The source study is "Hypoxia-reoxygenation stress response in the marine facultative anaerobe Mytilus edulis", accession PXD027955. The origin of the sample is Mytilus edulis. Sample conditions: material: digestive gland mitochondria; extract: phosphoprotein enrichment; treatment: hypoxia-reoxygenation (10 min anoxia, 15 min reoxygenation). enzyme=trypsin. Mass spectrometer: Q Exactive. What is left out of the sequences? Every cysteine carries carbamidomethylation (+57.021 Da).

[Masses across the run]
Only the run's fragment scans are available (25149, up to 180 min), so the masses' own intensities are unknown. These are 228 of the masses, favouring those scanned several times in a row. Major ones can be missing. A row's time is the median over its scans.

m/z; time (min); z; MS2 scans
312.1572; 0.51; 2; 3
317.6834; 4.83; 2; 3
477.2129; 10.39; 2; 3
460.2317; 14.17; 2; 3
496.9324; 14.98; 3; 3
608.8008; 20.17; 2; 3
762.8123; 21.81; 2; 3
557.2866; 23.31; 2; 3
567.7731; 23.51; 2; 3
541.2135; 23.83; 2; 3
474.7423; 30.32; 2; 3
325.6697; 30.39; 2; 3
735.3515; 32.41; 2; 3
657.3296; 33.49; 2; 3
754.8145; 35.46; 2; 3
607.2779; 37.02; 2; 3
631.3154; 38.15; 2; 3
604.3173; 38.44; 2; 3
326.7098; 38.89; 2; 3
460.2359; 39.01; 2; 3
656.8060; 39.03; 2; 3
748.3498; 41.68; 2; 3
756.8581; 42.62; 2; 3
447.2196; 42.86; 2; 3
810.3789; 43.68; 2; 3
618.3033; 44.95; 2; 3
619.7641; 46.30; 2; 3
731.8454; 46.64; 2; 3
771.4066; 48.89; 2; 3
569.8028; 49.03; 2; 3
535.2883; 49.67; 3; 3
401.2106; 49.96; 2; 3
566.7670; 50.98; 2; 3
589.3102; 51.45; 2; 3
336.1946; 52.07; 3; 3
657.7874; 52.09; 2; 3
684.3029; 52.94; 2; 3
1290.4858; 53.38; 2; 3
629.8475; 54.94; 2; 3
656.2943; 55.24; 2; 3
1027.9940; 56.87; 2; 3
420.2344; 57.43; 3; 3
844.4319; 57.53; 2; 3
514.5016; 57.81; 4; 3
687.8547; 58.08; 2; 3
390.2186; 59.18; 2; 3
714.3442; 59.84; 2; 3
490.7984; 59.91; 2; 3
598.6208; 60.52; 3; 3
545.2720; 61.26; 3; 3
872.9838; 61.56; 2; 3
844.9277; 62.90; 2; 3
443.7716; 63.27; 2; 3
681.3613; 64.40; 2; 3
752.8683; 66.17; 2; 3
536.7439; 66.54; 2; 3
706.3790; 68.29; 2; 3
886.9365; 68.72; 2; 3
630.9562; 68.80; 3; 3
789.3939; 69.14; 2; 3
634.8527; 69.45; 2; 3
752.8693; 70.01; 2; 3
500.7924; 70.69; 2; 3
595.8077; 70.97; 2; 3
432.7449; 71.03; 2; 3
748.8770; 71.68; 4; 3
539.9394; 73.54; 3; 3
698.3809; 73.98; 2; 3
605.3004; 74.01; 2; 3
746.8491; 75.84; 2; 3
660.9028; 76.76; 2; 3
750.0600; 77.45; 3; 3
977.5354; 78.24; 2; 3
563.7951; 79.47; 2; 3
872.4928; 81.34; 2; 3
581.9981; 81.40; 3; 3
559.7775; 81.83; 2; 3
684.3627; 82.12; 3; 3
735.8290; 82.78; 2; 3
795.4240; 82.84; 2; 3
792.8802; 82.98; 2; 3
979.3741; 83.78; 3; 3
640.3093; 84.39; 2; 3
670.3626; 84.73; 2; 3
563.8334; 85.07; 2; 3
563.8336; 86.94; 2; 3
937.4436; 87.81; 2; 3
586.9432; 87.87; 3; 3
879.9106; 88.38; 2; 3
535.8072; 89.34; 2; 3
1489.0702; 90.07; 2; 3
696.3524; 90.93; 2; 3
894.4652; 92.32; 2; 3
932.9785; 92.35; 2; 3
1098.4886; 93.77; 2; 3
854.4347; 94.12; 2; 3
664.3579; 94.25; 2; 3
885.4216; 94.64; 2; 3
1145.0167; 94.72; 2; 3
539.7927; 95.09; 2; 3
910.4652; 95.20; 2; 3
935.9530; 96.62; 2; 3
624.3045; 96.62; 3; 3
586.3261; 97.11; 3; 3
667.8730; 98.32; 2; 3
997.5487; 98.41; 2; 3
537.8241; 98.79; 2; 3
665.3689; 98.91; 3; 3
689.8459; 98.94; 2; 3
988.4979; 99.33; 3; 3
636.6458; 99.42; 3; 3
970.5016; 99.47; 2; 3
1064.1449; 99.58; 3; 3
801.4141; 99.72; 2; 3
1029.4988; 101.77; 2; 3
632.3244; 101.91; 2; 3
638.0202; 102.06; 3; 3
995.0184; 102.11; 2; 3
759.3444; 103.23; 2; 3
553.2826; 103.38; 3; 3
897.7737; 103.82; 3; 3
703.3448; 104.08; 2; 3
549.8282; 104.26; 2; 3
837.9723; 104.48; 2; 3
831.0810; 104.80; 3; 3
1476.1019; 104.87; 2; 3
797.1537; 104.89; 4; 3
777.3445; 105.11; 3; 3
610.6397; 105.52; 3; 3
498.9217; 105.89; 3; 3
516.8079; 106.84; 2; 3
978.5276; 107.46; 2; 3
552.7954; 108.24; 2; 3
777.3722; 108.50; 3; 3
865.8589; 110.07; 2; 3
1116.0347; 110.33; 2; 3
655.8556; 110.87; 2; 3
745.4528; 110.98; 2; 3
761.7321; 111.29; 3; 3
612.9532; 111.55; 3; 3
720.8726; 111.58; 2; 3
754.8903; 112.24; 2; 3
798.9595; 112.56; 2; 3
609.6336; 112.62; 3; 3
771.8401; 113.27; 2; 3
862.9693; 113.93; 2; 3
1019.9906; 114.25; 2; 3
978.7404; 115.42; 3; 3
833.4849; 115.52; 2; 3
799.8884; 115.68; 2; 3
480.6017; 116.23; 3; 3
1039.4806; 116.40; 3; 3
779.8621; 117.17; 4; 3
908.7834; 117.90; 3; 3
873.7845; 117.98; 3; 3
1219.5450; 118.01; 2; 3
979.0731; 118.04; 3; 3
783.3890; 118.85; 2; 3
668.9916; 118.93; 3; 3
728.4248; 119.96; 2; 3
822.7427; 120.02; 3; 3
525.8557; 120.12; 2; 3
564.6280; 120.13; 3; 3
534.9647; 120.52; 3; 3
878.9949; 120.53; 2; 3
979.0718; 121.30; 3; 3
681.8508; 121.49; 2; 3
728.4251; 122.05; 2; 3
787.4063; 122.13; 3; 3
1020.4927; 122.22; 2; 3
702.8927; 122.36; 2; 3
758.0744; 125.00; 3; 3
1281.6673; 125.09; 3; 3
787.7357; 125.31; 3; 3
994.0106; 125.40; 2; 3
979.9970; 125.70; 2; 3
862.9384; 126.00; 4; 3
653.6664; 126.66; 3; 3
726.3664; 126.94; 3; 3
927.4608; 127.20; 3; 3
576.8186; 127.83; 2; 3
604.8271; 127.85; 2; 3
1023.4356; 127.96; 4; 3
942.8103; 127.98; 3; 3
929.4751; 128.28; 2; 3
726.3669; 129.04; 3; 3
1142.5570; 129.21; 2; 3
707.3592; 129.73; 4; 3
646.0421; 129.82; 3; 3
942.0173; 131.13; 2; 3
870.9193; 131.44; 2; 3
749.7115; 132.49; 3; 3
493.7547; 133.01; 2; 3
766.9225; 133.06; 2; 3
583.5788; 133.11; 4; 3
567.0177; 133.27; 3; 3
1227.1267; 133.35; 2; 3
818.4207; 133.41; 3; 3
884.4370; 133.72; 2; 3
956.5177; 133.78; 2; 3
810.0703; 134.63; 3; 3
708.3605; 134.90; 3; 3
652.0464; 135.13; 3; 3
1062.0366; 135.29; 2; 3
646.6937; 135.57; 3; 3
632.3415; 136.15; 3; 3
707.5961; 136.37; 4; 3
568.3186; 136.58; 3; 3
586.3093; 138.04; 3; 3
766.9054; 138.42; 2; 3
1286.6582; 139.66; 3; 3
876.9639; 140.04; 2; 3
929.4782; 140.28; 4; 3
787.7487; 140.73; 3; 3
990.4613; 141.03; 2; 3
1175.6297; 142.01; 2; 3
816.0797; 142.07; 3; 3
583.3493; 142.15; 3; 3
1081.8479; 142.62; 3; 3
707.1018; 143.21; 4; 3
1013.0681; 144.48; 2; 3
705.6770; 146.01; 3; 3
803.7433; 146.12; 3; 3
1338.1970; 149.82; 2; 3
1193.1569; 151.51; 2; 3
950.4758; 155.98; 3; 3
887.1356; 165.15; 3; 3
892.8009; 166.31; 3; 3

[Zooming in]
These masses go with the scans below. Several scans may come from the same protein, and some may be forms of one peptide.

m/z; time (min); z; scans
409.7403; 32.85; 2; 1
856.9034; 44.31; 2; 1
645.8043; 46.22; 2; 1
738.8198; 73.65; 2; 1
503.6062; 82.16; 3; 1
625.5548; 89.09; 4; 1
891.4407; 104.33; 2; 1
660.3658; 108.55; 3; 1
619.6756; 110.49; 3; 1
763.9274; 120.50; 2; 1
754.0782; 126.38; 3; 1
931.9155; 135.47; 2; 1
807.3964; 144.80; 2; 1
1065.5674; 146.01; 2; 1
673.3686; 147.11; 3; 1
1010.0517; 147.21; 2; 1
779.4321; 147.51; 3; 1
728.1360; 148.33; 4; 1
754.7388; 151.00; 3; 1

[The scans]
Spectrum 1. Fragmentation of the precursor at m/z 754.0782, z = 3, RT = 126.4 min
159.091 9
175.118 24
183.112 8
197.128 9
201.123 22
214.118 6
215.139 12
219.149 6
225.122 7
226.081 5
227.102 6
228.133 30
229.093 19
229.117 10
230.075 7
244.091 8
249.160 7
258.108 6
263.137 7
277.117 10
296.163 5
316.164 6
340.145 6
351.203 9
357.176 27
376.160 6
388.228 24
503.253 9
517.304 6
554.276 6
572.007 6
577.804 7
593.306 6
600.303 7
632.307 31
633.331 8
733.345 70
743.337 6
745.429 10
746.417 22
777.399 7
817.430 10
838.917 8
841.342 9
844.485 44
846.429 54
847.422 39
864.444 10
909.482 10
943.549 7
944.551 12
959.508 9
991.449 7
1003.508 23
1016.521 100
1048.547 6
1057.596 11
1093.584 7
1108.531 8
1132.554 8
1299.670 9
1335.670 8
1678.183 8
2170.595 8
Candidate peptides: {"KFGALDIVVNNAGLLTEDNVR as its M+2 isotope": "98%"}
From: 15-hydroxyprostaglandin dehydrogenase [NAD(+)] (MEDL_37075, A0A8S3SW44)
Assigned peaks:
159.091 9 n/a
175.118 24 y1+
183.112 8 n/a
197.128 9 internal LT-H2O
201.123 22 internal LD-CO
214.118 6 internal VN
215.139 12 internal LT
219.149 6 n/a
225.122 7 n/a
226.081 5 n/a
227.102 6 n/a
228.133 30 n/a
229.093 19 internal NN
229.117 10 internal LD
230.075 7 internal DN
244.091 8 n/a
249.160 7 n/a
258.108 6 n/a
263.137 7 n/a
277.117 10 n/a
296.163 5 n/a
316.164 6 b3-NH3+
340.145 6 n/a
351.203 9 n/a
357.176 27 internal GALD
376.160 6 n/a
388.228 24 y3+
503.253 9 y4+
517.304 6 b5+
554.276 6 n/a
572.007 6 n/a
577.804 7 b11-NH3++
593.306 6 n/a
600.303 7 n/a
632.307 31 y5+
633.331 8 n/a
733.345 70 y6+
743.337 6 n/a
745.429 10 b7+
746.417 22 n/a
777.399 7 n/a
817.430 10 n/a
838.917 8 n/a
841.342 9 n/a
844.485 44 b8+
846.429 54 y7+
847.422 39 n/a
864.444 10 n/a
909.482 10 n/a
943.549 7 b9+
944.551 12 b9+ M+1
959.508 9 y8+
991.449 7 n/a
1003.508 23 n/a
1016.521 100 y9+
1048.547 6 n/a
1057.596 11 b10+
1093.584 7 n/a
1108.531 8 n/a
1132.554 8 n/a
1299.670 9 b13+
1335.670 8 n/a
1678.183 8 n/a
2170.595 8 n/a

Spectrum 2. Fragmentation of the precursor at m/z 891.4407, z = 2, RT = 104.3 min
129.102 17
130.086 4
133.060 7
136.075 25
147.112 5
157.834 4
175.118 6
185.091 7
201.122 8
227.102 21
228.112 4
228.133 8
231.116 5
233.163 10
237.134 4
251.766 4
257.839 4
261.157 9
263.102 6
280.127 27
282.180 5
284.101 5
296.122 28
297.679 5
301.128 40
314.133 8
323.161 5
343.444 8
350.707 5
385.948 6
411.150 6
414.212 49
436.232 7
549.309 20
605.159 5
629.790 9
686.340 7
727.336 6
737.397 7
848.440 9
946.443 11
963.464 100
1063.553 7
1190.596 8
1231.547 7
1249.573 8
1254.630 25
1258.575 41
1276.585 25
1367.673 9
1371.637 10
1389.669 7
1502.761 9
Candidate peptides: {"HVAQLGNQDPESILFN": "99%"}
From: Chloride channel protein (MEDL_30141, A0A8S3S5R1)
Assigned peaks:
129.102 17 n/a
130.086 4 n/a
133.060 7 y1+
136.075 25 n/a
147.112 5 n/a
157.834 4 n/a
175.118 6 n/a
185.091 7 n/a
201.122 8 internal SI
227.102 21 internal PE
228.112 4 n/a
228.133 8 n/a
231.116 5 n/a
233.163 10 internal LF-CO
237.134 4 b2+
251.766 4 n/a
257.839 4 n/a
261.157 9 internal LF
263.102 6 y2-NH3+
280.127 27 y2+
282.180 5 n/a
284.101 5 n/a
296.122 28 internal PES-H2O
297.679 5 n/a
301.128 40 n/a
314.133 8 internal PES
323.161 5 n/a
343.444 8 n/a
350.707 5 n/a
385.948 6 n/a
411.150 6 n/a
414.212 49 n/a
436.232 7 b4+
549.309 20 b5+
605.159 5 n/a
629.790 9 b12-H2O++
686.340 7 b13-H2O++
727.336 6 n/a
737.397 7 n/a
848.440 9 b8+
946.443 11 b9-NH3+
963.464 100 b9+
1063.553 7 n/a
1190.596 8 n/a
1231.547 7 n/a
1249.573 8 n/a
1254.630 25 n/a
1258.575 41 b12-H2O+
1276.585 25 b12+
1367.673 9 n/a
1371.637 10 n/a
1389.669 7 b13+
1502.761 9 b14+

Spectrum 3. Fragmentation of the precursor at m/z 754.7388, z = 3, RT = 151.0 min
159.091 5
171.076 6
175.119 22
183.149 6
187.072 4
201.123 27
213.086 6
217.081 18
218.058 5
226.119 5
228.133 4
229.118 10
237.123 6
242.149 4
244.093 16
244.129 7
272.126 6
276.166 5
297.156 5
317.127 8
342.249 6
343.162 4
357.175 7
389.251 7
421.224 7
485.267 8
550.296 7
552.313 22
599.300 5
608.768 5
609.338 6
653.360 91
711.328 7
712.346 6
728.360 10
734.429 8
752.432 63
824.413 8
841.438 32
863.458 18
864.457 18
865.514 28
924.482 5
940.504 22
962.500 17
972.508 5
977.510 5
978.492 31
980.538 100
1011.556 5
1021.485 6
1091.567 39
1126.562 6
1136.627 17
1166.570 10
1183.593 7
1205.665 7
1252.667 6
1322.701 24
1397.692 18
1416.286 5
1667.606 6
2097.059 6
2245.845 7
Candidate peptides: {"DKLQENLVAN(+0.98)GVDLVTYLTR": "98%"}
From: V-type proton ATPase subunit C (MEDL_39104, A0A8S3T543)
Assigned peaks:
159.091 5 n/a
171.076 6 n/a
175.119 22 y1+
183.149 6 n/a
187.072 4 internal AN(+0.98)
201.123 27 internal VT
213.086 6 n/a
217.081 18 n/a
218.058 5 n/a
226.119 5 b2-H2O+
228.133 4 internal NL
229.118 10 internal DL
237.123 6 n/a
242.149 4 internal LQ
244.093 16 internal EN
244.129 7 b2+
272.126 6 internal N(+0.98)GV
276.166 5 y2+
297.156 5 n/a
317.127 8 n/a
342.249 6 n/a
343.162 4 internal VAN(+0.98)G
357.175 7 internal ENL
389.251 7 y3+
421.224 7 b7++
485.267 8 b4+
550.296 7 n/a
552.313 22 y4+
599.300 5 n/a
608.768 5 n/a
609.338 6 n/a
653.360 91 y5+
711.328 7 b6-NH3+
712.346 6 n/a
728.360 10 b6+
734.429 8 y6-H2O+
752.432 63 y6+
824.413 8 b7-NH3+
841.438 32 b7+
863.458 18 n/a
864.457 18 n/a
865.514 28 y7+
924.482 5 n/a
940.504 22 b8+
962.500 17 n/a
972.508 5 n/a
977.510 5 n/a
978.492 31 n/a
980.538 100 y8+
1011.556 5 b9+
1021.485 6 n/a
1091.567 39 n/a
1126.562 6 b10+
1136.627 17 y10+
1166.570 10 b11-NH3+
1183.593 7 b11+
1205.665 7 n/a
1252.667 6 n/a
1322.701 24 y12+
1397.692 18 b13+
1416.286 5 n/a
1667.606 6 n/a
2097.059 6 n/a
2245.845 7 n/a

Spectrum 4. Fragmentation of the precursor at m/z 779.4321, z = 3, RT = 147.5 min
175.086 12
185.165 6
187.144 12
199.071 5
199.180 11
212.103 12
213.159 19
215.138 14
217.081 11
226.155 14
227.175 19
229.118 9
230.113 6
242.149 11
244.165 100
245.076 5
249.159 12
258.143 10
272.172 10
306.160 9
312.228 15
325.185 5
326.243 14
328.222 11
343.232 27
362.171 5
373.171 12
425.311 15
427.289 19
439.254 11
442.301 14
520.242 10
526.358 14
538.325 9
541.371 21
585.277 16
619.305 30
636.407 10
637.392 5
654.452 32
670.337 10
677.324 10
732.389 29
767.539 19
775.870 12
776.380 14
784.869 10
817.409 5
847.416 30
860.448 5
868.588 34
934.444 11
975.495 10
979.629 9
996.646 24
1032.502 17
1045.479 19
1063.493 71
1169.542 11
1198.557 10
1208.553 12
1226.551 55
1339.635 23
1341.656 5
Candidate peptides: {"KEDFVLDSEYLQTLLVVVPK as its M+1 isotope": "99%"}
From: V-type proton ATPase subunit C (MEDL_39104, A0A8S3T543)
Assigned peaks:
175.086 12 n/a
185.165 6 internal VL-CO
187.144 12 internal TL-CO
199.071 5 internal SE-H2O
199.180 11 internal LL-CO
212.103 12 internal QT-H2O
213.159 19 internal VL
215.138 14 internal TL
217.081 11 internal SE
226.155 14 y2-H2O+
227.175 19 internal LL
229.118 9 internal LD
230.113 6 internal QT
242.149 11 internal LQ
244.165 100 y2+
245.076 5 internal ED
249.159 12 n/a
258.143 10 b2+
272.172 10 n/a
306.160 9 n/a
312.228 15 internal LVV
325.185 5 n/a
326.243 14 internal LLV
328.222 11 internal TLL
343.232 27 y3+
362.171 5 internal DFV
373.171 12 b3+
425.311 15 internal LLVV
427.289 19 internal TLLV
439.254 11 n/a
442.301 14 y4+
520.242 10 b4+
526.358 14 n/a
538.325 9 n/a
541.371 21 y5+
585.277 16 n/a
619.305 30 b5+
636.407 10 n/a
637.392 5 n/a
654.452 32 y6+
670.337 10 n/a
677.324 10 n/a
732.389 29 b6+
767.539 19 y7+
775.870 12 b13-H2O++
776.380 14 n/a
784.869 10 b13++
817.409 5 n/a
847.416 30 b7+
860.448 5 n/a
868.588 34 y8+
934.444 11 b8+
975.495 10 n/a
979.629 9 y9-NH3+
996.646 24 y9+
1032.502 17 n/a
1045.479 19 b9-H2O+
1063.493 71 b9+
1169.542 11 n/a
1198.557 10 a10+
1208.553 12 b10-H2O+
1226.551 55 b10+
1339.635 23 b11+
1341.656 5 n/a

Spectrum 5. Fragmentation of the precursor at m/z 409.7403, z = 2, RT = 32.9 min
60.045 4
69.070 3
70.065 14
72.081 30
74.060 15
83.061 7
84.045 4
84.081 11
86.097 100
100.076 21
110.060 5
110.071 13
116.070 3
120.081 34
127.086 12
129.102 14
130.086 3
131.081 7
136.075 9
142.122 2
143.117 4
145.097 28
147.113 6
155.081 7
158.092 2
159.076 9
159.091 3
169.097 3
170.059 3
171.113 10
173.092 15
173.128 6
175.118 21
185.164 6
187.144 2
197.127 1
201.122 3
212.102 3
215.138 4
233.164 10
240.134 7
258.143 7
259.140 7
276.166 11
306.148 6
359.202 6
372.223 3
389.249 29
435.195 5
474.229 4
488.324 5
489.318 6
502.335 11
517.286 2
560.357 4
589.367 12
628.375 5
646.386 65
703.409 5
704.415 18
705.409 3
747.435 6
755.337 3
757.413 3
Candidate peptides: {"ATGSLLTR": "99%"}
From: V-type proton ATPase subunit C (MEDL_39104, A0A8S3T543)
Assigned peaks:
60.045 4 immonium S
69.070 3 n/a
70.065 14 n/a
72.081 30 n/a
74.060 15 immonium T
83.061 7 n/a
84.045 4 n/a
84.081 11 n/a
86.097 100 immonium L/I
100.076 21 n/a
110.060 5 n/a
110.071 13 n/a
116.070 3 n/a
120.081 34 n/a
127.086 12 n/a
129.102 14 n/a
130.086 3 n/a
131.081 7 internal TG-CO
136.075 9 n/a
142.122 2 n/a
143.117 4 n/a
145.097 28 a2+
147.113 6 n/a
155.081 7 b2-H2O+
158.092 2 y1-NH3+
159.076 9 internal TG
159.091 3 n/a
169.097 3 n/a
170.059 3 n/a
171.113 10 n/a
173.092 15 b2+
173.128 6 internal SL-CO
175.118 21 y1+
185.164 6 n/a
187.144 2 internal LT-CO
197.127 1 internal LT-H2O
201.122 3 internal SL
212.102 3 b3-H2O+
215.138 4 internal LT
233.164 10 n/a
240.134 7 internal GSL-H2O
258.143 7 internal GSL
259.140 7 y2-NH3+
276.166 11 y2+
306.148 6 n/a
359.202 6 n/a
372.223 3 y3-NH3+
389.249 29 y3+
435.195 5 n/a
474.229 4 n/a
488.324 5 n/a
489.318 6 n/a
502.335 11 y4+
517.286 2 n/a
560.357 4 n/a
589.367 12 y5+
628.375 5 y6-H2O+
646.386 65 y6+
703.409 5 n/a
704.415 18 n/a
705.409 3 n/a
747.435 6 y7+
755.337 3 n/a
757.413 3 n/a

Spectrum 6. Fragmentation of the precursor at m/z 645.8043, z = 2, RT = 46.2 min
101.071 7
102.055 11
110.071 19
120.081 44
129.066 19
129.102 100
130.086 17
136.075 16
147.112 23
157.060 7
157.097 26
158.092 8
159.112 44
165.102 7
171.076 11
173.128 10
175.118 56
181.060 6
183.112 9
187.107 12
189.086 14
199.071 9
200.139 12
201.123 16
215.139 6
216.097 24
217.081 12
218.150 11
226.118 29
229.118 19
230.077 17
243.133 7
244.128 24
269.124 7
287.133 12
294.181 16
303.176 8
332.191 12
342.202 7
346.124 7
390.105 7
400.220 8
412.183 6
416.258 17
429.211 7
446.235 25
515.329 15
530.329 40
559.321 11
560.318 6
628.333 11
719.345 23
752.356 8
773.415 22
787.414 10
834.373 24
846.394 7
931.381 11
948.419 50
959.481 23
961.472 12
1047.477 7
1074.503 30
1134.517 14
Candidate peptides: {"GVSVNDCINNAK": "90%"}
From: Protoporphyrinogen oxidase (MEDL_20438, A0A8S3RGI0)
Assigned peaks:
101.071 7 n/a
102.055 11 n/a
110.071 19 n/a
120.081 44 n/a
129.066 19 n/a
129.102 100 a2+
130.086 17 y1-NH3+
136.075 16 n/a
147.112 23 y1+
157.060 7 n/a
157.097 26 b2+
158.092 8 n/a
159.112 44 n/a
165.102 7 n/a
171.076 11 n/a
173.128 10 n/a
175.118 56 n/a
181.060 6 n/a
183.112 9 n/a
187.107 12 n/a
189.086 14 n/a
199.071 9 n/a
200.139 12 y2-H2O+
201.123 16 y2-NH3+
215.139 6 n/a
216.097 24 n/a
217.081 12 n/a
218.150 11 y2+
226.118 29 b3-H2O+
229.118 19 n/a
230.077 17 n/a
243.133 7 n/a
244.128 24 b3+
269.124 7 n/a
287.133 12 n/a
294.181 16 n/a
303.176 8 n/a
332.191 12 y3+
342.202 7 n/a
346.124 7 n/a
390.105 7 internal NDC
400.220 8 internal VSVN
412.183 6 n/a
416.258 17 n/a
429.211 7 y4-NH3+
446.235 25 y4+
515.329 15 n/a
530.329 40 n/a
559.321 11 y5+
560.318 6 n/a
628.333 11 n/a
719.345 23 y6+
752.356 8 n/a
773.415 22 n/a
787.414 10 n/a
834.373 24 y7+
846.394 7 n/a
931.381 11 y8-NH3+
948.419 50 y8+
959.481 23 n/a
961.472 12 n/a
1047.477 7 y9+
1074.503 30 n/a
1134.517 14 y10+

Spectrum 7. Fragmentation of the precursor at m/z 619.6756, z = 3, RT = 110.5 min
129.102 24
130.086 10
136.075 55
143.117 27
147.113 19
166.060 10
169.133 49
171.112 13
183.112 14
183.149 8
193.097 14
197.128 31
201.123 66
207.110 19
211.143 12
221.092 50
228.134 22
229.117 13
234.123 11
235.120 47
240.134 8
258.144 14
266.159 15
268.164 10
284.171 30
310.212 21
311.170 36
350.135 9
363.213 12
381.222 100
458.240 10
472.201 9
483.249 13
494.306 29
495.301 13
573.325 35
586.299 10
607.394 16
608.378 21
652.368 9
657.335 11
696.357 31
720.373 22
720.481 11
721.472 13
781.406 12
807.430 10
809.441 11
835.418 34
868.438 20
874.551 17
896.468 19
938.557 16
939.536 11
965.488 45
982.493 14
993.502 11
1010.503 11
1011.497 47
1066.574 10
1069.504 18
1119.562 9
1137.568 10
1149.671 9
Candidate peptides: {"YGLPVNFQAM(+15.99)LLLPHK": "99%"}
From: V-type proton ATPase subunit C (MEDL_39104, A0A8S3T543)
Assigned peaks:
129.102 24 y1-H2O+
130.086 10 y1-NH3+
136.075 55 immonium Y
143.117 27 n/a
147.113 19 y1+
166.060 10 n/a
169.133 49 n/a
171.112 13 n/a
183.112 14 n/a
183.149 8 n/a
193.097 14 a2+
197.128 31 n/a
201.123 66 n/a
207.110 19 n/a
211.143 12 n/a
221.092 50 b2+
228.134 22 n/a
229.117 13 n/a
234.123 11 n/a
235.120 47 n/a
240.134 8 n/a
258.144 14 n/a
266.159 15 y2-H2O+
268.164 10 internal GLP
284.171 30 y2+
310.212 21 internal LPV
311.170 36 internal PVN
350.135 9 n/a
363.213 12 y3-H2O+
381.222 100 y3+
458.240 10 internal PVNF
472.201 9 n/a
483.249 13 n/a
494.306 29 y4+
495.301 13 n/a
573.325 35 n/a
586.299 10 internal PVNFQ
607.394 16 y5+
608.378 21 n/a
652.368 9 n/a
657.335 11 internal PVNFQA
696.357 31 n/a
720.373 22 n/a
720.481 11 y6+
721.472 13 n/a
781.406 12 n/a
807.430 10 n/a
809.441 11 n/a
835.418 34 n/a
868.438 20 n/a
874.551 17 y8-CH4SO+
896.468 19 n/a
938.557 16 y8+
939.536 11 n/a
965.488 45 n/a
982.493 14 n/a
993.502 11 n/a
1010.503 11 n/a
1011.497 47 n/a
1066.574 10 n/a
1069.504 18 n/a
1119.562 9 n/a
1137.568 10 n/a
1149.671 9 y10-CH4SO+

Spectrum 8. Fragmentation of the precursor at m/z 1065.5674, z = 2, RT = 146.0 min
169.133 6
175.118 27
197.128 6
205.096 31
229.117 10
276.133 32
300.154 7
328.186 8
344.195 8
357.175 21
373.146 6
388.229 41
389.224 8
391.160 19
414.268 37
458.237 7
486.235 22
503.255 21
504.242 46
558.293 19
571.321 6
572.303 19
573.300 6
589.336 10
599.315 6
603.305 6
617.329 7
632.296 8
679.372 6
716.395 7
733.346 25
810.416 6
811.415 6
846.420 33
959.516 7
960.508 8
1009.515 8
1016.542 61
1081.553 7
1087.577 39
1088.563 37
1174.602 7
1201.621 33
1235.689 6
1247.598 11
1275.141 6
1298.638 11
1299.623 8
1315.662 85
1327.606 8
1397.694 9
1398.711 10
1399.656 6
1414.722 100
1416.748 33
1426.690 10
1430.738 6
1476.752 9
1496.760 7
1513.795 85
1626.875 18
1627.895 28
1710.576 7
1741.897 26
Candidate peptides: {"FGALDIVVNNAGLLTEDNVR": "99%"}
From: 15-hydroxyprostaglandin dehydrogenase [NAD(+)] (MEDL_37075, A0A8S3SW44)
Assigned peaks:
169.133 6 n/a
175.118 27 y1+
197.128 6 n/a
205.096 31 b2+
229.117 10 internal LD
276.133 32 b3+
300.154 7 internal ALD
328.186 8 internal DIV
344.195 8 n/a
357.175 21 internal GALD
373.146 6 n/a
388.229 41 y3+
389.224 8 n/a
391.160 19 n/a
414.268 37 n/a
458.237 7 n/a
486.235 22 b5-H2O+
503.255 21 y4+
504.242 46 b5+
558.293 19 n/a
571.321 6 n/a
572.303 19 n/a
573.300 6 n/a
589.336 10 a6+
599.315 6 b6-H2O+
603.305 6 n/a
617.329 7 b6+
632.296 8 y5+
679.372 6 n/a
716.395 7 b7+
733.346 25 y6+
810.416 6 n/a
811.415 6 n/a
846.420 33 y7+
959.516 7 y8+
960.508 8 n/a
1009.515 8 n/a
1016.542 61 y9+
1081.553 7 n/a
1087.577 39 y10+
1088.563 37 n/a
1174.602 7 n/a
1201.621 33 y11+
1235.689 6 n/a
1247.598 11 n/a
1275.141 6 n/a
1298.638 11 y12-NH3+
1299.623 8 n/a
1315.662 85 y12+
1327.606 8 n/a
1397.694 9 y13-NH3+
1398.711 10 n/a
1399.656 6 n/a
1414.722 100 y13+
1416.748 33 n/a
1426.690 10 n/a
1430.738 6 n/a
1476.752 9 n/a
1496.760 7 y14-NH3+
1513.795 85 y14+
1626.875 18 y15+
1627.895 28 n/a
1710.576 7 n/a
1741.897 26 y16+

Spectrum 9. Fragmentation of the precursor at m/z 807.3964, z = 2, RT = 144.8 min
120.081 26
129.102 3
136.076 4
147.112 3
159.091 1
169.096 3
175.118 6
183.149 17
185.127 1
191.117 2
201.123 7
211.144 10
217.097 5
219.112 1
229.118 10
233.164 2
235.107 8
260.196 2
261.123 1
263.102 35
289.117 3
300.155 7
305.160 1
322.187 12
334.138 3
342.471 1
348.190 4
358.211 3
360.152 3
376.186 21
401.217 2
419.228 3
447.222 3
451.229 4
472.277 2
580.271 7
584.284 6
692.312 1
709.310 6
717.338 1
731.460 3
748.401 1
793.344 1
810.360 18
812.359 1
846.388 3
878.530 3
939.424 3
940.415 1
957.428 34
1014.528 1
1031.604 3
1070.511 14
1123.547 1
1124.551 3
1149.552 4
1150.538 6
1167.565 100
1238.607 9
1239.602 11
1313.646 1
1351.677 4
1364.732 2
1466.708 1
Candidate peptides: {"FDLAPLFTEEEFR": "99%"}
From: Glycylpeptide N-tetradecanoyltransferase (MEDL_43, A0A8S3PP09)
Assigned peaks:
120.081 26 immonium F
129.102 3 n/a
136.076 4 n/a
147.112 3 n/a
159.091 1 n/a
169.096 3 internal AP
175.118 6 y1+
183.149 17 internal PL-CO
185.127 1 internal LA
191.117 2 n/a
201.123 7 internal DL-CO
211.144 10 internal PL
217.097 5 n/a
219.112 1 n/a
229.118 10 internal DL
233.164 2 n/a
235.107 8 a2+
260.196 2 n/a
261.123 1 n/a
263.102 35 b2+
289.117 3 n/a
300.155 7 internal DLA
305.160 1 y2-NH3+
322.187 12 y2+
334.138 3 n/a
342.471 1 n/a
348.190 4 a3+
358.211 3 internal PLF
360.152 3 n/a
376.186 21 b3+
401.217 2 n/a
419.228 3 a4+
447.222 3 b4+
451.229 4 y3+
472.277 2 n/a
580.271 7 y4+
584.284 6 y9++
692.312 1 n/a
709.310 6 y5+
717.338 1 n/a
731.460 3 n/a
748.401 1 n/a
793.344 1 n/a
810.360 18 y6+
812.359 1 n/a
846.388 3 n/a
878.530 3 n/a
939.424 3 y7-H2O+
940.415 1 n/a
957.428 34 y7+
1014.528 1 n/a
1031.604 3 n/a
1070.511 14 y8+
1123.547 1 n/a
1124.551 3 n/a
1149.552 4 y9-H2O+
1150.538 6 y9-NH3+
1167.565 100 y9+
1238.607 9 y10+
1239.602 11 y10+ M+1
1313.646 1 n/a
1351.677 4 y11+
1364.732 2 n/a
1466.708 1 y12+

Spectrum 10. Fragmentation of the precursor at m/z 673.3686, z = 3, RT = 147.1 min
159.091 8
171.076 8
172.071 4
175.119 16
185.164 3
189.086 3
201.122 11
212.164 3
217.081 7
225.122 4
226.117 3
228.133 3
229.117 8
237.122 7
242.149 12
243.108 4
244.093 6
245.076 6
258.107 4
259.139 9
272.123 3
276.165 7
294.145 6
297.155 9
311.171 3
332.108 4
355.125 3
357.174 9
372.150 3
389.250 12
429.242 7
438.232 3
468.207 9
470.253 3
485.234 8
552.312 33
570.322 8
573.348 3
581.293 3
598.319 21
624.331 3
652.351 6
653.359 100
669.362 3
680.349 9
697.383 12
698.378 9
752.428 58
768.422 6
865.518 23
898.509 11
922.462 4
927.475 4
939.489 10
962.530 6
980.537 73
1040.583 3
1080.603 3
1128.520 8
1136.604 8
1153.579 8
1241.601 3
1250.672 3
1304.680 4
Relative to scan 3, this peptide measures about 244.11 Da lighter. Shared peaks include scan 3's y1+, y2+, y3+, y4+, y5+, y6+, y7+ and y8+. Shifted by that mass: that scan's b11+ to 939.489 (b9+ here), b13+ to 1153.579 (b11+ here).
Candidate peptides: {"LQENLVANGVDLVTYLTR": "99%"}
From: V-type proton ATPase subunit C (MEDL_39104, A0A8S3T543)
Assigned peaks:
159.091 8 n/a
171.076 8 n/a
172.071 4 internal NG
175.119 16 y1+
185.164 3 n/a
189.086 3 n/a
201.122 11 internal VT
212.164 3 n/a
217.081 7 n/a
225.122 4 b2-NH3+
226.117 3 n/a
228.133 3 internal NL
229.117 8 internal DL
237.122 7 n/a
242.149 12 b2+
243.108 4 internal ANG
244.093 6 internal EN
245.076 6 n/a
258.107 4 internal QE
259.139 9 y2-NH3+
272.123 3 internal GVD
276.165 7 y2+
294.145 6 n/a
297.155 9 n/a
311.171 3 n/a
332.108 4 n/a
355.125 3 n/a
357.174 9 internal ENL
372.150 3 internal QEN
389.250 12 y3+
429.242 7 n/a
438.232 3 n/a
468.207 9 b4-NH3+
470.253 3 n/a
485.234 8 b4+
552.312 33 y4+
570.322 8 a5+
573.348 3 n/a
581.293 3 b5-NH3+
598.319 21 b5+
624.331 3 n/a
652.351 6 y12-H2O++
653.359 100 y5+
669.362 3 n/a
680.349 9 n/a
697.383 12 b6+
698.378 9 n/a
752.428 58 y6+
768.422 6 b7+
865.518 23 y7+
898.509 11 n/a
922.462 4 b9-NH3+
927.475 4 n/a
939.489 10 b9+
962.530 6 y8-H2O+
980.537 73 y8+
1040.583 3 n/a
1080.603 3 n/a
1128.520 8 n/a
1136.604 8 n/a
1153.579 8 b11+
1241.601 3 n/a
1250.672 3 y11+
1304.680 4 y12-NH3+

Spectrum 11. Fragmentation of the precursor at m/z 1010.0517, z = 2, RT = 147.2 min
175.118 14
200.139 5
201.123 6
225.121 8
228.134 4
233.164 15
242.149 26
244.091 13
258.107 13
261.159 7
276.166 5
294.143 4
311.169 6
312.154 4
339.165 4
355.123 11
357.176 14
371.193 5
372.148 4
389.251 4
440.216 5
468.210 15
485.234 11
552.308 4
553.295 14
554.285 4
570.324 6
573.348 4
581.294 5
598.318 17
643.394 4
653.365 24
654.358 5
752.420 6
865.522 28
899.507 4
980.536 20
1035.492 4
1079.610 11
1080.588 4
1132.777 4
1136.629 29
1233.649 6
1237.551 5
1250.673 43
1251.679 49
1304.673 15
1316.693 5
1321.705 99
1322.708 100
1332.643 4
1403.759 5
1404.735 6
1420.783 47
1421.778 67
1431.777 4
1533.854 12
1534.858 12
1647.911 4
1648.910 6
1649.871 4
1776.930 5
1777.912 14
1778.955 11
Candidate peptides: {"LQENLVANGVDLVTYLTR as its M+1 isotope": "99%"}
From: V-type proton ATPase subunit C (MEDL_39104, A0A8S3T543)
Assigned peaks:
175.118 14 y1+
200.139 5 internal NL-CO
201.123 6 internal VT
225.121 8 b2-NH3+
228.134 4 internal NL
233.164 15 n/a
242.149 26 b2+
244.091 13 internal EN
258.107 13 internal QE
261.159 7 n/a
276.166 5 y2+
294.143 4 n/a
311.169 6 n/a
312.154 4 n/a
339.165 4 internal ENL-H2O
355.123 11 n/a
357.176 14 internal ENL
371.193 5 b3+
372.148 4 internal QEN
389.251 4 y3+
440.216 5 n/a
468.210 15 b4-NH3+
485.234 11 b4+
552.308 4 y4+
553.295 14 n/a
554.285 4 n/a
570.324 6 a5+
573.348 4 n/a
581.294 5 b5-NH3+
598.318 17 b5+
643.394 4 n/a
653.365 24 y5+
654.358 5 n/a
752.420 6 y6+
865.522 28 y7+
899.507 4 n/a
980.536 20 y8+
1035.492 4 n/a
1079.610 11 y9+
1080.588 4 n/a
1132.777 4 n/a
1136.629 29 y10+
1233.649 6 y11-NH3+
1237.551 5 n/a
1250.673 43 y11+
1251.679 49 y11+ M+1
1304.673 15 y12-NH3+
1316.693 5 n/a
1321.705 99 y12+
1322.708 100 y12+ M+1
1332.643 4 n/a
1403.759 5 y13-NH3+
1404.735 6 n/a
1420.783 47 y13+
1421.778 67 y13+ M+1
1431.777 4 n/a
1533.854 12 y14+
1534.858 12 y14+ M+1
1647.911 4 y15+
1648.910 6 y15+ M+1
1649.871 4 n/a
1776.930 5 y16+
1777.912 14 n/a
1778.955 11 n/a

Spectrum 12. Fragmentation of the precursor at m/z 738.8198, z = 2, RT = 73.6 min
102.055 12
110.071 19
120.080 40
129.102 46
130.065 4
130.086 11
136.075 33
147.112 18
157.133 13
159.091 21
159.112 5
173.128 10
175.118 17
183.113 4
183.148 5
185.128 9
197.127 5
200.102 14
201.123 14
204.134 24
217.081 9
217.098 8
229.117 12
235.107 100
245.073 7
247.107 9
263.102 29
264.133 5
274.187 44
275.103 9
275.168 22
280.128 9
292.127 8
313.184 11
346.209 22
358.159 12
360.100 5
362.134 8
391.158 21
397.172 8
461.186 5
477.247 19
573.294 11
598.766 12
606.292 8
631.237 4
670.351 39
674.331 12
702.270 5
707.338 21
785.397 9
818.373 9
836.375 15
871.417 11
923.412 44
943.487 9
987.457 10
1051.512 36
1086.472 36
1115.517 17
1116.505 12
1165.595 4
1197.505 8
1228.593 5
Candidate peptides: {"DFQYSETEMAAGK": "99%"}
From: V-type proton ATPase subunit C (MEDL_39104, A0A8S3T543)
Assigned peaks:
102.055 12 immonium E
110.071 19 n/a
120.080 40 immonium F
129.102 46 y1-H2O+
130.065 4 n/a
130.086 11 y1-NH3+
136.075 33 immonium Y
147.112 18 y1+
157.133 13 n/a
159.091 21 n/a
159.112 5 n/a
173.128 10 n/a
175.118 17 n/a
183.113 4 n/a
183.148 5 n/a
185.128 9 n/a
197.127 5 n/a
200.102 14 internal AAG
201.123 14 n/a
204.134 24 y2+
217.081 9 internal SE
217.098 8 n/a
229.117 12 n/a
235.107 100 a2+
245.073 7 n/a
247.107 9 n/a
263.102 29 b2+
264.133 5 internal QY-CO
274.187 44 n/a
275.103 9 n/a
275.168 22 y3+
280.128 9 n/a
292.127 8 internal QY
313.184 11 n/a
346.209 22 y4+
358.159 12 n/a
360.100 5 n/a
362.134 8 internal TEM
391.158 21 b3+
397.172 8 n/a
461.186 5 n/a
477.247 19 y5+
573.294 11 n/a
598.766 12 y11-H2O++
606.292 8 y6+
631.237 4 n/a
670.351 39 n/a
674.331 12 n/a
702.270 5 n/a
707.338 21 y7+
785.397 9 n/a
818.373 9 y8-H2O+
836.375 15 y8+
871.417 11 n/a
923.412 44 y9+
943.487 9 n/a
987.457 10 n/a
1051.512 36 n/a
1086.472 36 y10+
1115.517 17 n/a
1116.505 12 n/a
1165.595 4 n/a
1197.505 8 y11-NH3+
1228.593 5 n/a

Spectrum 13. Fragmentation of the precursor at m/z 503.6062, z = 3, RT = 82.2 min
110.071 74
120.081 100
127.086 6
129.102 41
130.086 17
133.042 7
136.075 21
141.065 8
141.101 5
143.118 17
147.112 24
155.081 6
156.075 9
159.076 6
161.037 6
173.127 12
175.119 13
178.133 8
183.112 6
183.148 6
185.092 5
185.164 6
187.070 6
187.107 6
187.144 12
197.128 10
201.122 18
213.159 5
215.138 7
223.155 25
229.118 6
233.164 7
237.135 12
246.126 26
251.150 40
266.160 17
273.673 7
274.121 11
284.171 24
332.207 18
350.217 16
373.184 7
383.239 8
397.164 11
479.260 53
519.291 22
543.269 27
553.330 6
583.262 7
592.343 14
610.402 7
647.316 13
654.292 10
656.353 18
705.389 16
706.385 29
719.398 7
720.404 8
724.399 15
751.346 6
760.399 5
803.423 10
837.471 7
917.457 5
Candidate peptides: {"HLVEINFLCVHK": "99%"}
From: Glycylpeptide N-tetradecanoyltransferase (MEDL_43, A0A8S3PP09)
Assigned peaks:
110.071 74 immonium H
120.081 100 immonium F
127.086 6 n/a
129.102 41 y1-H2O+
130.086 17 y1-NH3+
133.042 7 immonium C(cam)
136.075 21 n/a
141.065 8 n/a
141.101 5 n/a
143.118 17 n/a
147.112 24 y1+
155.081 6 n/a
156.075 9 n/a
159.076 6 n/a
161.037 6 n/a
173.127 12 n/a
175.119 13 n/a
178.133 8 n/a
183.112 6 n/a
183.148 6 n/a
185.092 5 n/a
185.164 6 internal LV-CO
187.070 6 n/a
187.107 6 n/a
187.144 12 n/a
197.128 10 n/a
201.122 18 internal VE-CO
213.159 5 internal LV
215.138 7 n/a
223.155 25 a2+
229.118 6 internal VE
233.164 7 n/a
237.135 12 internal VH
246.126 26 internal LC-CO
251.150 40 b2+
266.160 17 y2-H2O+
273.673 7 n/a
274.121 11 internal LC
284.171 24 y2+
332.207 18 b3-H2O+
350.217 16 b3+
373.184 7 n/a
383.239 8 y3+
397.164 11 internal CVH
479.260 53 b4+
519.291 22 n/a
543.269 27 y4+
553.330 6 n/a
583.262 7 n/a
592.343 14 b5+
610.402 7 n/a
647.316 13 n/a
654.292 10 n/a
656.353 18 y5+
705.389 16 n/a
706.385 29 b6+
719.398 7 n/a
720.404 8 n/a
724.399 15 n/a
751.346 6 n/a
760.399 5 n/a
803.423 10 y6+
837.471 7 n/a
917.457 5 y7+

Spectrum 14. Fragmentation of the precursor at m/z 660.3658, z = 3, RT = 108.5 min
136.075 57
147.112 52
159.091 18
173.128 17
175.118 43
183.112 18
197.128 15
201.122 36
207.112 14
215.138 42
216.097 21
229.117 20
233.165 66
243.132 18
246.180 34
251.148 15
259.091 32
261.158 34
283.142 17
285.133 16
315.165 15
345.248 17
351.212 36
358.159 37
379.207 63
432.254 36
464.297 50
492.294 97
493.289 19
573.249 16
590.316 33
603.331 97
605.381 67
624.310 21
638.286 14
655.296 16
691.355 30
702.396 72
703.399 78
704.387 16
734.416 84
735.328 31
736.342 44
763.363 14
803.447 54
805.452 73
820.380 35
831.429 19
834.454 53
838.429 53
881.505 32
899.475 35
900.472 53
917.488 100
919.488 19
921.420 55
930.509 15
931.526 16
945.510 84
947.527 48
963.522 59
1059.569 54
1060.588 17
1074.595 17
Candidate peptides: {"GALHLIEATGVNTVEEVVK": "99%"}
From: 15-hydroxyprostaglandin dehydrogenase [NAD(+)] (MEDL_37075, A0A8S3SW44)
Assigned peaks:
136.075 57 n/a
147.112 52 y1+
159.091 18 n/a
173.128 17 y3++
175.118 43 n/a
183.112 18 internal TV-H2O
197.128 15 n/a
201.122 36 internal TV
207.112 14 n/a
215.138 42 internal IE-CO
216.097 21 internal NT
229.117 20 internal VE
233.165 66 n/a
243.132 18 internal IE
246.180 34 y2+
251.148 15 internal LH
259.091 32 internal EE
261.158 34 n/a
283.142 17 n/a
285.133 16 n/a
315.165 15 internal VNT
345.248 17 y3+
351.212 36 a4+
358.159 37 internal VEE
379.207 63 b4+
432.254 36 n/a
464.297 50 a5+
492.294 97 b5+
493.289 19 n/a
573.249 16 n/a
590.316 33 n/a
603.331 97 y5+
605.381 67 n/a
624.310 21 n/a
638.286 14 n/a
655.296 16 n/a
691.355 30 n/a
702.396 72 y6+
703.399 78 n/a
704.387 16 n/a
734.416 84 b7+
735.328 31 n/a
736.342 44 n/a
763.363 14 n/a
803.447 54 y7+
805.452 73 b8+
820.380 35 n/a
831.429 19 n/a
834.454 53 n/a
838.429 53 n/a
881.505 32 n/a
899.475 35 y8-H2O+
900.472 53 n/a
917.488 100 y8+
919.488 19 n/a
921.420 55 n/a
930.509 15 n/a
931.526 16 n/a
945.510 84 b10-H2O+
947.527 48 n/a
963.522 59 b10+
1059.569 54 n/a
1060.588 17 n/a
1074.595 17 n/a

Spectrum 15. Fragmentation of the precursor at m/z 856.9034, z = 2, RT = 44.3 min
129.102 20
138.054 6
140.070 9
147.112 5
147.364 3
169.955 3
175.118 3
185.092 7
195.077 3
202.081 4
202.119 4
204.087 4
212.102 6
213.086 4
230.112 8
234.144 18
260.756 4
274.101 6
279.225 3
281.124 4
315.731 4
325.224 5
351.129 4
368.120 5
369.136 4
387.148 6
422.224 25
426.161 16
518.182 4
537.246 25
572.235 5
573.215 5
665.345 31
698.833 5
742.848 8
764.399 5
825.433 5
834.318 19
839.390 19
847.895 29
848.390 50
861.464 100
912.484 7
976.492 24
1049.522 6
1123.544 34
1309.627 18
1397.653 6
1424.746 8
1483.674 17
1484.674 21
Candidate peptides: {"QTSSGEFDPVKDSTSK": "99%"}
From: Uncharacterized protein (MEDL_40731, A0A8S3T1X5)
Assigned peaks:
129.102 20 y1-H2O+
138.054 6 n/a
140.070 9 n/a
147.112 5 y1+
147.364 3 n/a
169.955 3 n/a
175.118 3 n/a
185.092 7 n/a
195.077 3 n/a
202.081 4 n/a
202.119 4 a2+
204.087 4 n/a
212.102 6 b2-H2O+
213.086 4 b2-NH3+
230.112 8 b2+
234.144 18 y2+
260.756 4 n/a
274.101 6 internal SGE
279.225 3 n/a
281.124 4 n/a
315.731 4 n/a
325.224 5 internal PVK
351.129 4 n/a
368.120 5 n/a
369.136 4 n/a
387.148 6 b4-NH3+
422.224 25 y4+
426.161 16 n/a
518.182 4 n/a
537.246 25 y5+
572.235 5 b6-H2O+
573.215 5 b6-NH3+
665.345 31 y6+
698.833 5 y13++
742.848 8 n/a
764.399 5 n/a
825.433 5 n/a
834.318 19 b8-H2O+
839.390 19 n/a
847.895 29 parent-H2O++
848.390 50 parent-NH3++
861.464 100 y8+
912.484 7 n/a
976.492 24 y9+
1049.522 6 n/a
1123.544 34 y10+
1309.627 18 y12+
1397.653 6 n/a
1424.746 8 n/a
1483.674 17 y14+
1484.674 21 y14+ M+1

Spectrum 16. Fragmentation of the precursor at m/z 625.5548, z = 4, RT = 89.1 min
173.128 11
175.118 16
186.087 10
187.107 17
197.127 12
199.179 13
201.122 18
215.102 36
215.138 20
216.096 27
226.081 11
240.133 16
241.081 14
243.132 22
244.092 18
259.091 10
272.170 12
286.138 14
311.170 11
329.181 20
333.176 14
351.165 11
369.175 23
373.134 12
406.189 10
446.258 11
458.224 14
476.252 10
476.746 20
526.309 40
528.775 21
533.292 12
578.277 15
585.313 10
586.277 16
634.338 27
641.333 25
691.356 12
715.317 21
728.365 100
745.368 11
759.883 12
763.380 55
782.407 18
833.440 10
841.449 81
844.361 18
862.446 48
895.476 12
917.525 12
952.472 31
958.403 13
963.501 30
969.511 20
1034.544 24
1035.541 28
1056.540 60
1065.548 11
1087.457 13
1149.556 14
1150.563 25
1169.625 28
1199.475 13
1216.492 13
Candidate peptides: {"KEAEQEENEEILSQLSDTHLR as its M+1 isotope": "99%"}
From: Steroid 21-hydroxylase (MEDL_43510, A0A8S3TAC0)
Assigned peaks:
173.128 11 internal LS-CO
175.118 16 y1+
186.087 10 n/a
187.107 17 n/a
197.127 12 n/a
199.179 13 n/a
201.122 18 internal LS
215.102 36 n/a
215.138 20 internal EI-CO
216.096 27 internal SQ
226.081 11 internal EN-H2O
240.133 16 b2-H2O+
241.081 14 internal EE-H2O
243.132 22 internal EI
244.092 18 internal EN
259.091 10 internal EE
272.170 12 n/a
286.138 14 n/a
311.170 11 b3-H2O+
329.181 20 b3+
333.176 14 n/a
351.165 11 n/a
369.175 23 n/a
373.134 12 internal EEN
406.189 10 n/a
446.258 11 n/a
458.224 14 b4+
476.252 10 y8-H2O++
476.746 20 y8-NH3++
526.309 40 y4+
528.775 21 y9++
533.292 12 n/a
578.277 15 n/a
585.313 10 y10++
586.277 16 b5+
634.338 27 n/a
641.333 25 y5+
691.356 12 n/a
715.317 21 b6+
728.365 100 y6+
745.368 11 n/a
759.883 12 n/a
763.380 55 n/a
782.407 18 n/a
833.440 10 n/a
841.449 81 y7+
844.361 18 b7+
862.446 48 n/a
895.476 12 n/a
917.525 12 n/a
952.472 31 y8-NH3+
958.403 13 b8+
963.501 30 n/a
969.511 20 y8+
1034.544 24 n/a
1035.541 28 n/a
1056.540 60 y9+
1065.548 11 n/a
1087.457 13 b9+
1149.556 14 n/a
1150.563 25 n/a
1169.625 28 y10+
1199.475 13 b10-NH3+
1216.492 13 b10+

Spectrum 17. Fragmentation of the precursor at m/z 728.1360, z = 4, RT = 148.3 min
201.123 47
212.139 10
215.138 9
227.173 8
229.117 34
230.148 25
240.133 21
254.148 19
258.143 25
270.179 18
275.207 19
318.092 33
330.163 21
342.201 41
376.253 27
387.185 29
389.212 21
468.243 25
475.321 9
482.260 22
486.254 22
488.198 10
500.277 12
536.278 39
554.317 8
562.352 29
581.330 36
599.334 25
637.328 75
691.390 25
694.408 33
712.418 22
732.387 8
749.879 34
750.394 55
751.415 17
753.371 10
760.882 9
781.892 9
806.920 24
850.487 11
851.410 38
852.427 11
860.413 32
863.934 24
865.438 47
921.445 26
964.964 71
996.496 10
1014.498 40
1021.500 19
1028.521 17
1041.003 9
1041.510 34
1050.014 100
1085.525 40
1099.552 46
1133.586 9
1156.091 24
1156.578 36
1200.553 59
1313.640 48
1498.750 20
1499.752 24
Candidate peptides: {"VGTLDILVGLSDDLGKLDAYCESVTKK": "99%"}
From: V-type proton ATPase subunit C (MEDL_39104, A0A8S3T543)
Assigned peaks:
201.123 47 internal LS
212.139 10 n/a
215.138 9 internal TL
227.173 8 internal IL
229.117 34 internal LD
230.148 25 a3+
240.133 21 b3-H2O+
254.148 19 n/a
258.143 25 b3+
270.179 18 internal LVG
275.207 19 y2+
318.092 33 internal SDD
330.163 21 internal TLD
342.201 41 internal LDI
376.253 27 y3+
387.185 29 internal GTLD
389.212 21 n/a
468.243 25 b5-H2O+
475.321 9 y4+
482.260 22 n/a
486.254 22 b5+
488.198 10 n/a
500.277 12 n/a
536.278 39 n/a
554.317 8 n/a
562.352 29 y5+
581.330 36 b6-H2O+
599.334 25 b6+
637.328 75 n/a
691.390 25 y6+
694.408 33 b7-H2O+
712.418 22 b7+
732.387 8 n/a
749.879 34 y13++
750.394 55 n/a
751.415 17 n/a
753.371 10 n/a
760.882 9 n/a
781.892 9 n/a
806.920 24 n/a
850.487 11 n/a
851.410 38 n/a
852.427 11 n/a
860.413 32 n/a
863.934 24 y15++
865.438 47 n/a
921.445 26 y16++
964.964 71 y17++
996.496 10 n/a
1014.498 40 y8+
1021.500 19 y18++
1028.521 17 n/a
1041.003 9 y19-H2O++
1041.510 34 y19-NH3++
1050.014 100 y19++
1085.525 40 y9+
1099.552 46 y20++
1133.586 9 n/a
1156.091 24 y21++
1156.578 36 n/a
1200.553 59 y10+
1313.640 48 y11+
1498.750 20 y13+
1499.752 24 y13+ M+1

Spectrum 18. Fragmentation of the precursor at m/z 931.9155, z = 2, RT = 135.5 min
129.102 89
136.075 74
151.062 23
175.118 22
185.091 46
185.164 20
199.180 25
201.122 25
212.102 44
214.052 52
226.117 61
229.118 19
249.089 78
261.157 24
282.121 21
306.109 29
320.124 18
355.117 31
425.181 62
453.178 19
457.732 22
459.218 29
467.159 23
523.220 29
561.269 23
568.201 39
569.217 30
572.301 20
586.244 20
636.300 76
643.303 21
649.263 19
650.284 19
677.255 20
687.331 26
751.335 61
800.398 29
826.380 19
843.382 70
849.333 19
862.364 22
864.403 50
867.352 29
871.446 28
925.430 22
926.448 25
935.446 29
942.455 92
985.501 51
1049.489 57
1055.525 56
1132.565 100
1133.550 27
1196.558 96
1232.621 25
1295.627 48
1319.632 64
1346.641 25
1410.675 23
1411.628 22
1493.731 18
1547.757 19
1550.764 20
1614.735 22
Candidate peptides: {"TM(+15.99)GFDVFNALDLM(+15.99)DNK": "99%"}
From: Glycylpeptide N-tetradecanoyltransferase (MEDL_43, A0A8S3PP09)
Assigned peaks:
129.102 89 y1-H2O+
136.075 74 n/a
151.062 23 n/a
175.118 22 n/a
185.091 46 b2-CH4SO+
185.164 20 n/a
199.180 25 n/a
201.122 25 n/a
212.102 44 n/a
214.052 52 n/a
226.117 61 n/a
229.118 19 n/a
249.089 78 b2+
261.157 24 y2+
282.121 21 n/a
306.109 29 b3+
320.124 18 internal GFD
355.117 31 n/a
425.181 62 a4+
453.178 19 b4+
457.732 22 n/a
459.218 29 y8-H2O++
467.159 23 internal M(+15.99)GFD
523.220 29 y4+
561.269 23 n/a
568.201 39 b5+
569.217 30 n/a
572.301 20 y5-CH4SO+
586.244 20 n/a
636.300 76 y5+
643.303 21 n/a
649.263 19 b6-H2O+
650.284 19 n/a
677.255 20 n/a
687.331 26 y6-CH4SO+
751.335 61 y6+
800.398 29 n/a
826.380 19 n/a
843.382 70 n/a
849.333 19 n/a
862.364 22 n/a
864.403 50 y7+
867.352 29 n/a
871.446 28 y8-CH4SO+
925.430 22 n/a
926.448 25 n/a
935.446 29 y8+
942.455 92 n/a
985.501 51 n/a
1049.489 57 y9+
1055.525 56 n/a
1132.565 100 y10-CH4SO+
1133.550 27 n/a
1196.558 96 y10+
1232.621 25 n/a
1295.627 48 y11+
1319.632 64 n/a
1346.641 25 n/a
1410.675 23 y12+
1411.628 22 n/a
1493.731 18 y13-CH4SO+
1547.757 19 n/a
1550.764 20 n/a
1614.735 22 y14+

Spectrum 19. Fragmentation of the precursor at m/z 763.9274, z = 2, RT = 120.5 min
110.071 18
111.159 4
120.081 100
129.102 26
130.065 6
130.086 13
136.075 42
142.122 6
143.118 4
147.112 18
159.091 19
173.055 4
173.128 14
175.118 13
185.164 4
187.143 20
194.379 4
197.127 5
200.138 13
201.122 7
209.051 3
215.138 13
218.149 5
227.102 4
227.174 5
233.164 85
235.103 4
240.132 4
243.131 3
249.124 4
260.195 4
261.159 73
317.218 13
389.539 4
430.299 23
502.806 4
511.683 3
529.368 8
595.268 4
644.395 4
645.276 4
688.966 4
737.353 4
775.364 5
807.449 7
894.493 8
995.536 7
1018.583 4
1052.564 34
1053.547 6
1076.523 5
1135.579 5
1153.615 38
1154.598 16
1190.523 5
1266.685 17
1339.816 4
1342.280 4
Candidate peptides: {"IFLTGTSYDVLGIK": "99%"}
From: Uncharacterized protein (MEDL_40731, A0A8S3T1X5)
Assigned peaks:
110.071 18 n/a
111.159 4 n/a
120.081 100 immonium F
129.102 26 y1-H2O+
130.065 6 n/a
130.086 13 y1-NH3+
136.075 42 immonium Y
142.122 6 n/a
143.118 4 n/a
147.112 18 y1+
159.091 19 n/a
173.055 4 n/a
173.128 14 n/a
175.118 13 n/a
185.164 4 n/a
187.143 20 internal LT-CO
194.379 4 n/a
197.127 5 internal LT-H2O
200.138 13 n/a
201.122 7 n/a
209.051 3 n/a
215.138 13 internal LT
218.149 5 n/a
227.102 4 n/a
227.174 5 n/a
233.164 85 a2+
235.103 4 n/a
240.132 4 n/a
243.131 3 n/a
249.124 4 n/a
260.195 4 y2+
261.159 73 b2+
317.218 13 y3+
389.539 4 n/a
430.299 23 y4+
502.806 4 n/a
511.683 3 n/a
529.368 8 y5+
595.268 4 n/a
644.395 4 y6+
645.276 4 n/a
688.966 4 n/a
737.353 4 n/a
775.364 5 n/a
807.449 7 y7+
894.493 8 y8+
995.536 7 y9+
1018.583 4 n/a
1052.564 34 y10+
1053.547 6 n/a
1076.523 5 n/a
1135.579 5 y11-H2O+
1153.615 38 y11+
1154.598 16 n/a
1190.523 5 n/a
1266.685 17 y12+
1339.816 4 n/a
1342.280 4 n/a

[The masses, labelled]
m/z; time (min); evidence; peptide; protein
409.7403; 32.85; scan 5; ATGSLLTR; V-type proton ATPase subunit C (A0A8S3T543)
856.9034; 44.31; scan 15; QTSSGEFDPVKDSTSK; Uncharacterized protein (A0A8S3T1X5)
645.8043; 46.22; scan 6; GVSVNDCINNAK; Protoporphyrinogen oxidase (A0A8S3RGI0)
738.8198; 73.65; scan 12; DFQYSETEMAAGK; V-type proton ATPase subunit C (A0A8S3T543)
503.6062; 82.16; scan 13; HLVEINFLCVHK; Glycylpeptide N-tetradecanoyltransferase (A0A8S3PP09)
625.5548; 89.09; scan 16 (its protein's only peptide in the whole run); KEAEQEENEEILSQLSDTHLR as its M+1 isotope; Steroid 21-hydroxylase (A0A8S3TAC0) (rests on one peptide)
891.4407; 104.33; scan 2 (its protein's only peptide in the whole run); HVAQLGNQDPESILFN; Chloride channel protein (A0A8S3S5R1) (rests on one peptide)
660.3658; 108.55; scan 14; GALHLIEATGVNTVEEVVK; 15-hydroxyprostaglandin dehydrogenase [NAD(+)] (A0A8S3SW44)
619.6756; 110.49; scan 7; YGLPVNFQAM(+15.99)LLLPHK; V-type proton ATPase subunit C (A0A8S3T543)
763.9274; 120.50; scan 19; IFLTGTSYDVLGIK; Uncharacterized protein (A0A8S3T1X5)
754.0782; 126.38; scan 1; KFGALDIVVNNAGLLTEDNVR as its M+2 isotope; 15-hydroxyprostaglandin dehydrogenase [NAD(+)] (A0A8S3SW44)
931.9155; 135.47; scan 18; TM(+15.99)GFDVFNALDLM(+15.99)DNK; Glycylpeptide N-tetradecanoyltransferase (A0A8S3PP09)
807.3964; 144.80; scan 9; FDLAPLFTEEEFR; Glycylpeptide N-tetradecanoyltransferase (A0A8S3PP09)
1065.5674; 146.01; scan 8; FGALDIVVNNAGLLTEDNVR; 15-hydroxyprostaglandin dehydrogenase [NAD(+)] (A0A8S3SW44)
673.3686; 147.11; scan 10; LQENLVANGVDLVTYLTR; V-type proton ATPase subunit C (A0A8S3T543)
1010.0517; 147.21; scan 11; LQENLVANGVDLVTYLTR as its M+1 isotope; V-type proton ATPase subunit C (A0A8S3T543)
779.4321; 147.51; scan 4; KEDFVLDSEYLQTLLVVVPK as its M+1 isotope; V-type proton ATPase subunit C (A0A8S3T543)
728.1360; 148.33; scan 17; VGTLDILVGLSDDLGKLDAYCESVTKK; V-type proton ATPase subunit C (A0A8S3T543)
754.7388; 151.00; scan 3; DKLQENLVAN(+0.98)GVDLVTYLTR; V-type proton ATPase subunit C (A0A8S3T543)

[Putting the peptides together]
- Scans 1, 8 and 14: 3 peptides of 15-hydroxyprostaglandin dehydrogenase [NAD(+)] (MEDL_37075, A0A8S3SW44). These scans cover residues 81-101 and 213-231 of its 267 residues.
- Scans 3, 4, 5, 7, 10, 11, 12 and 17: 7 peptides of V-type proton ATPase subunit C (MEDL_39104, A0A8S3T543). These scans cover residues 15-41, 55-74, 127-134, 142-161, 220-232 and 280-295 of its 352 residues.
- Scans 9, 13 and 18: 3 peptides of Glycylpeptide N-tetradecanoyltransferase (MEDL_43, A0A8S3PP09). These scans cover residues 300-311, 419-431 and 502-517 of its 554 residues.
- Scans 15 and 19: 2 peptides of Uncharacterized protein (MEDL_40731, A0A8S3T1X5). These scans cover residues 107-120 and 168-183 of its 233 residues.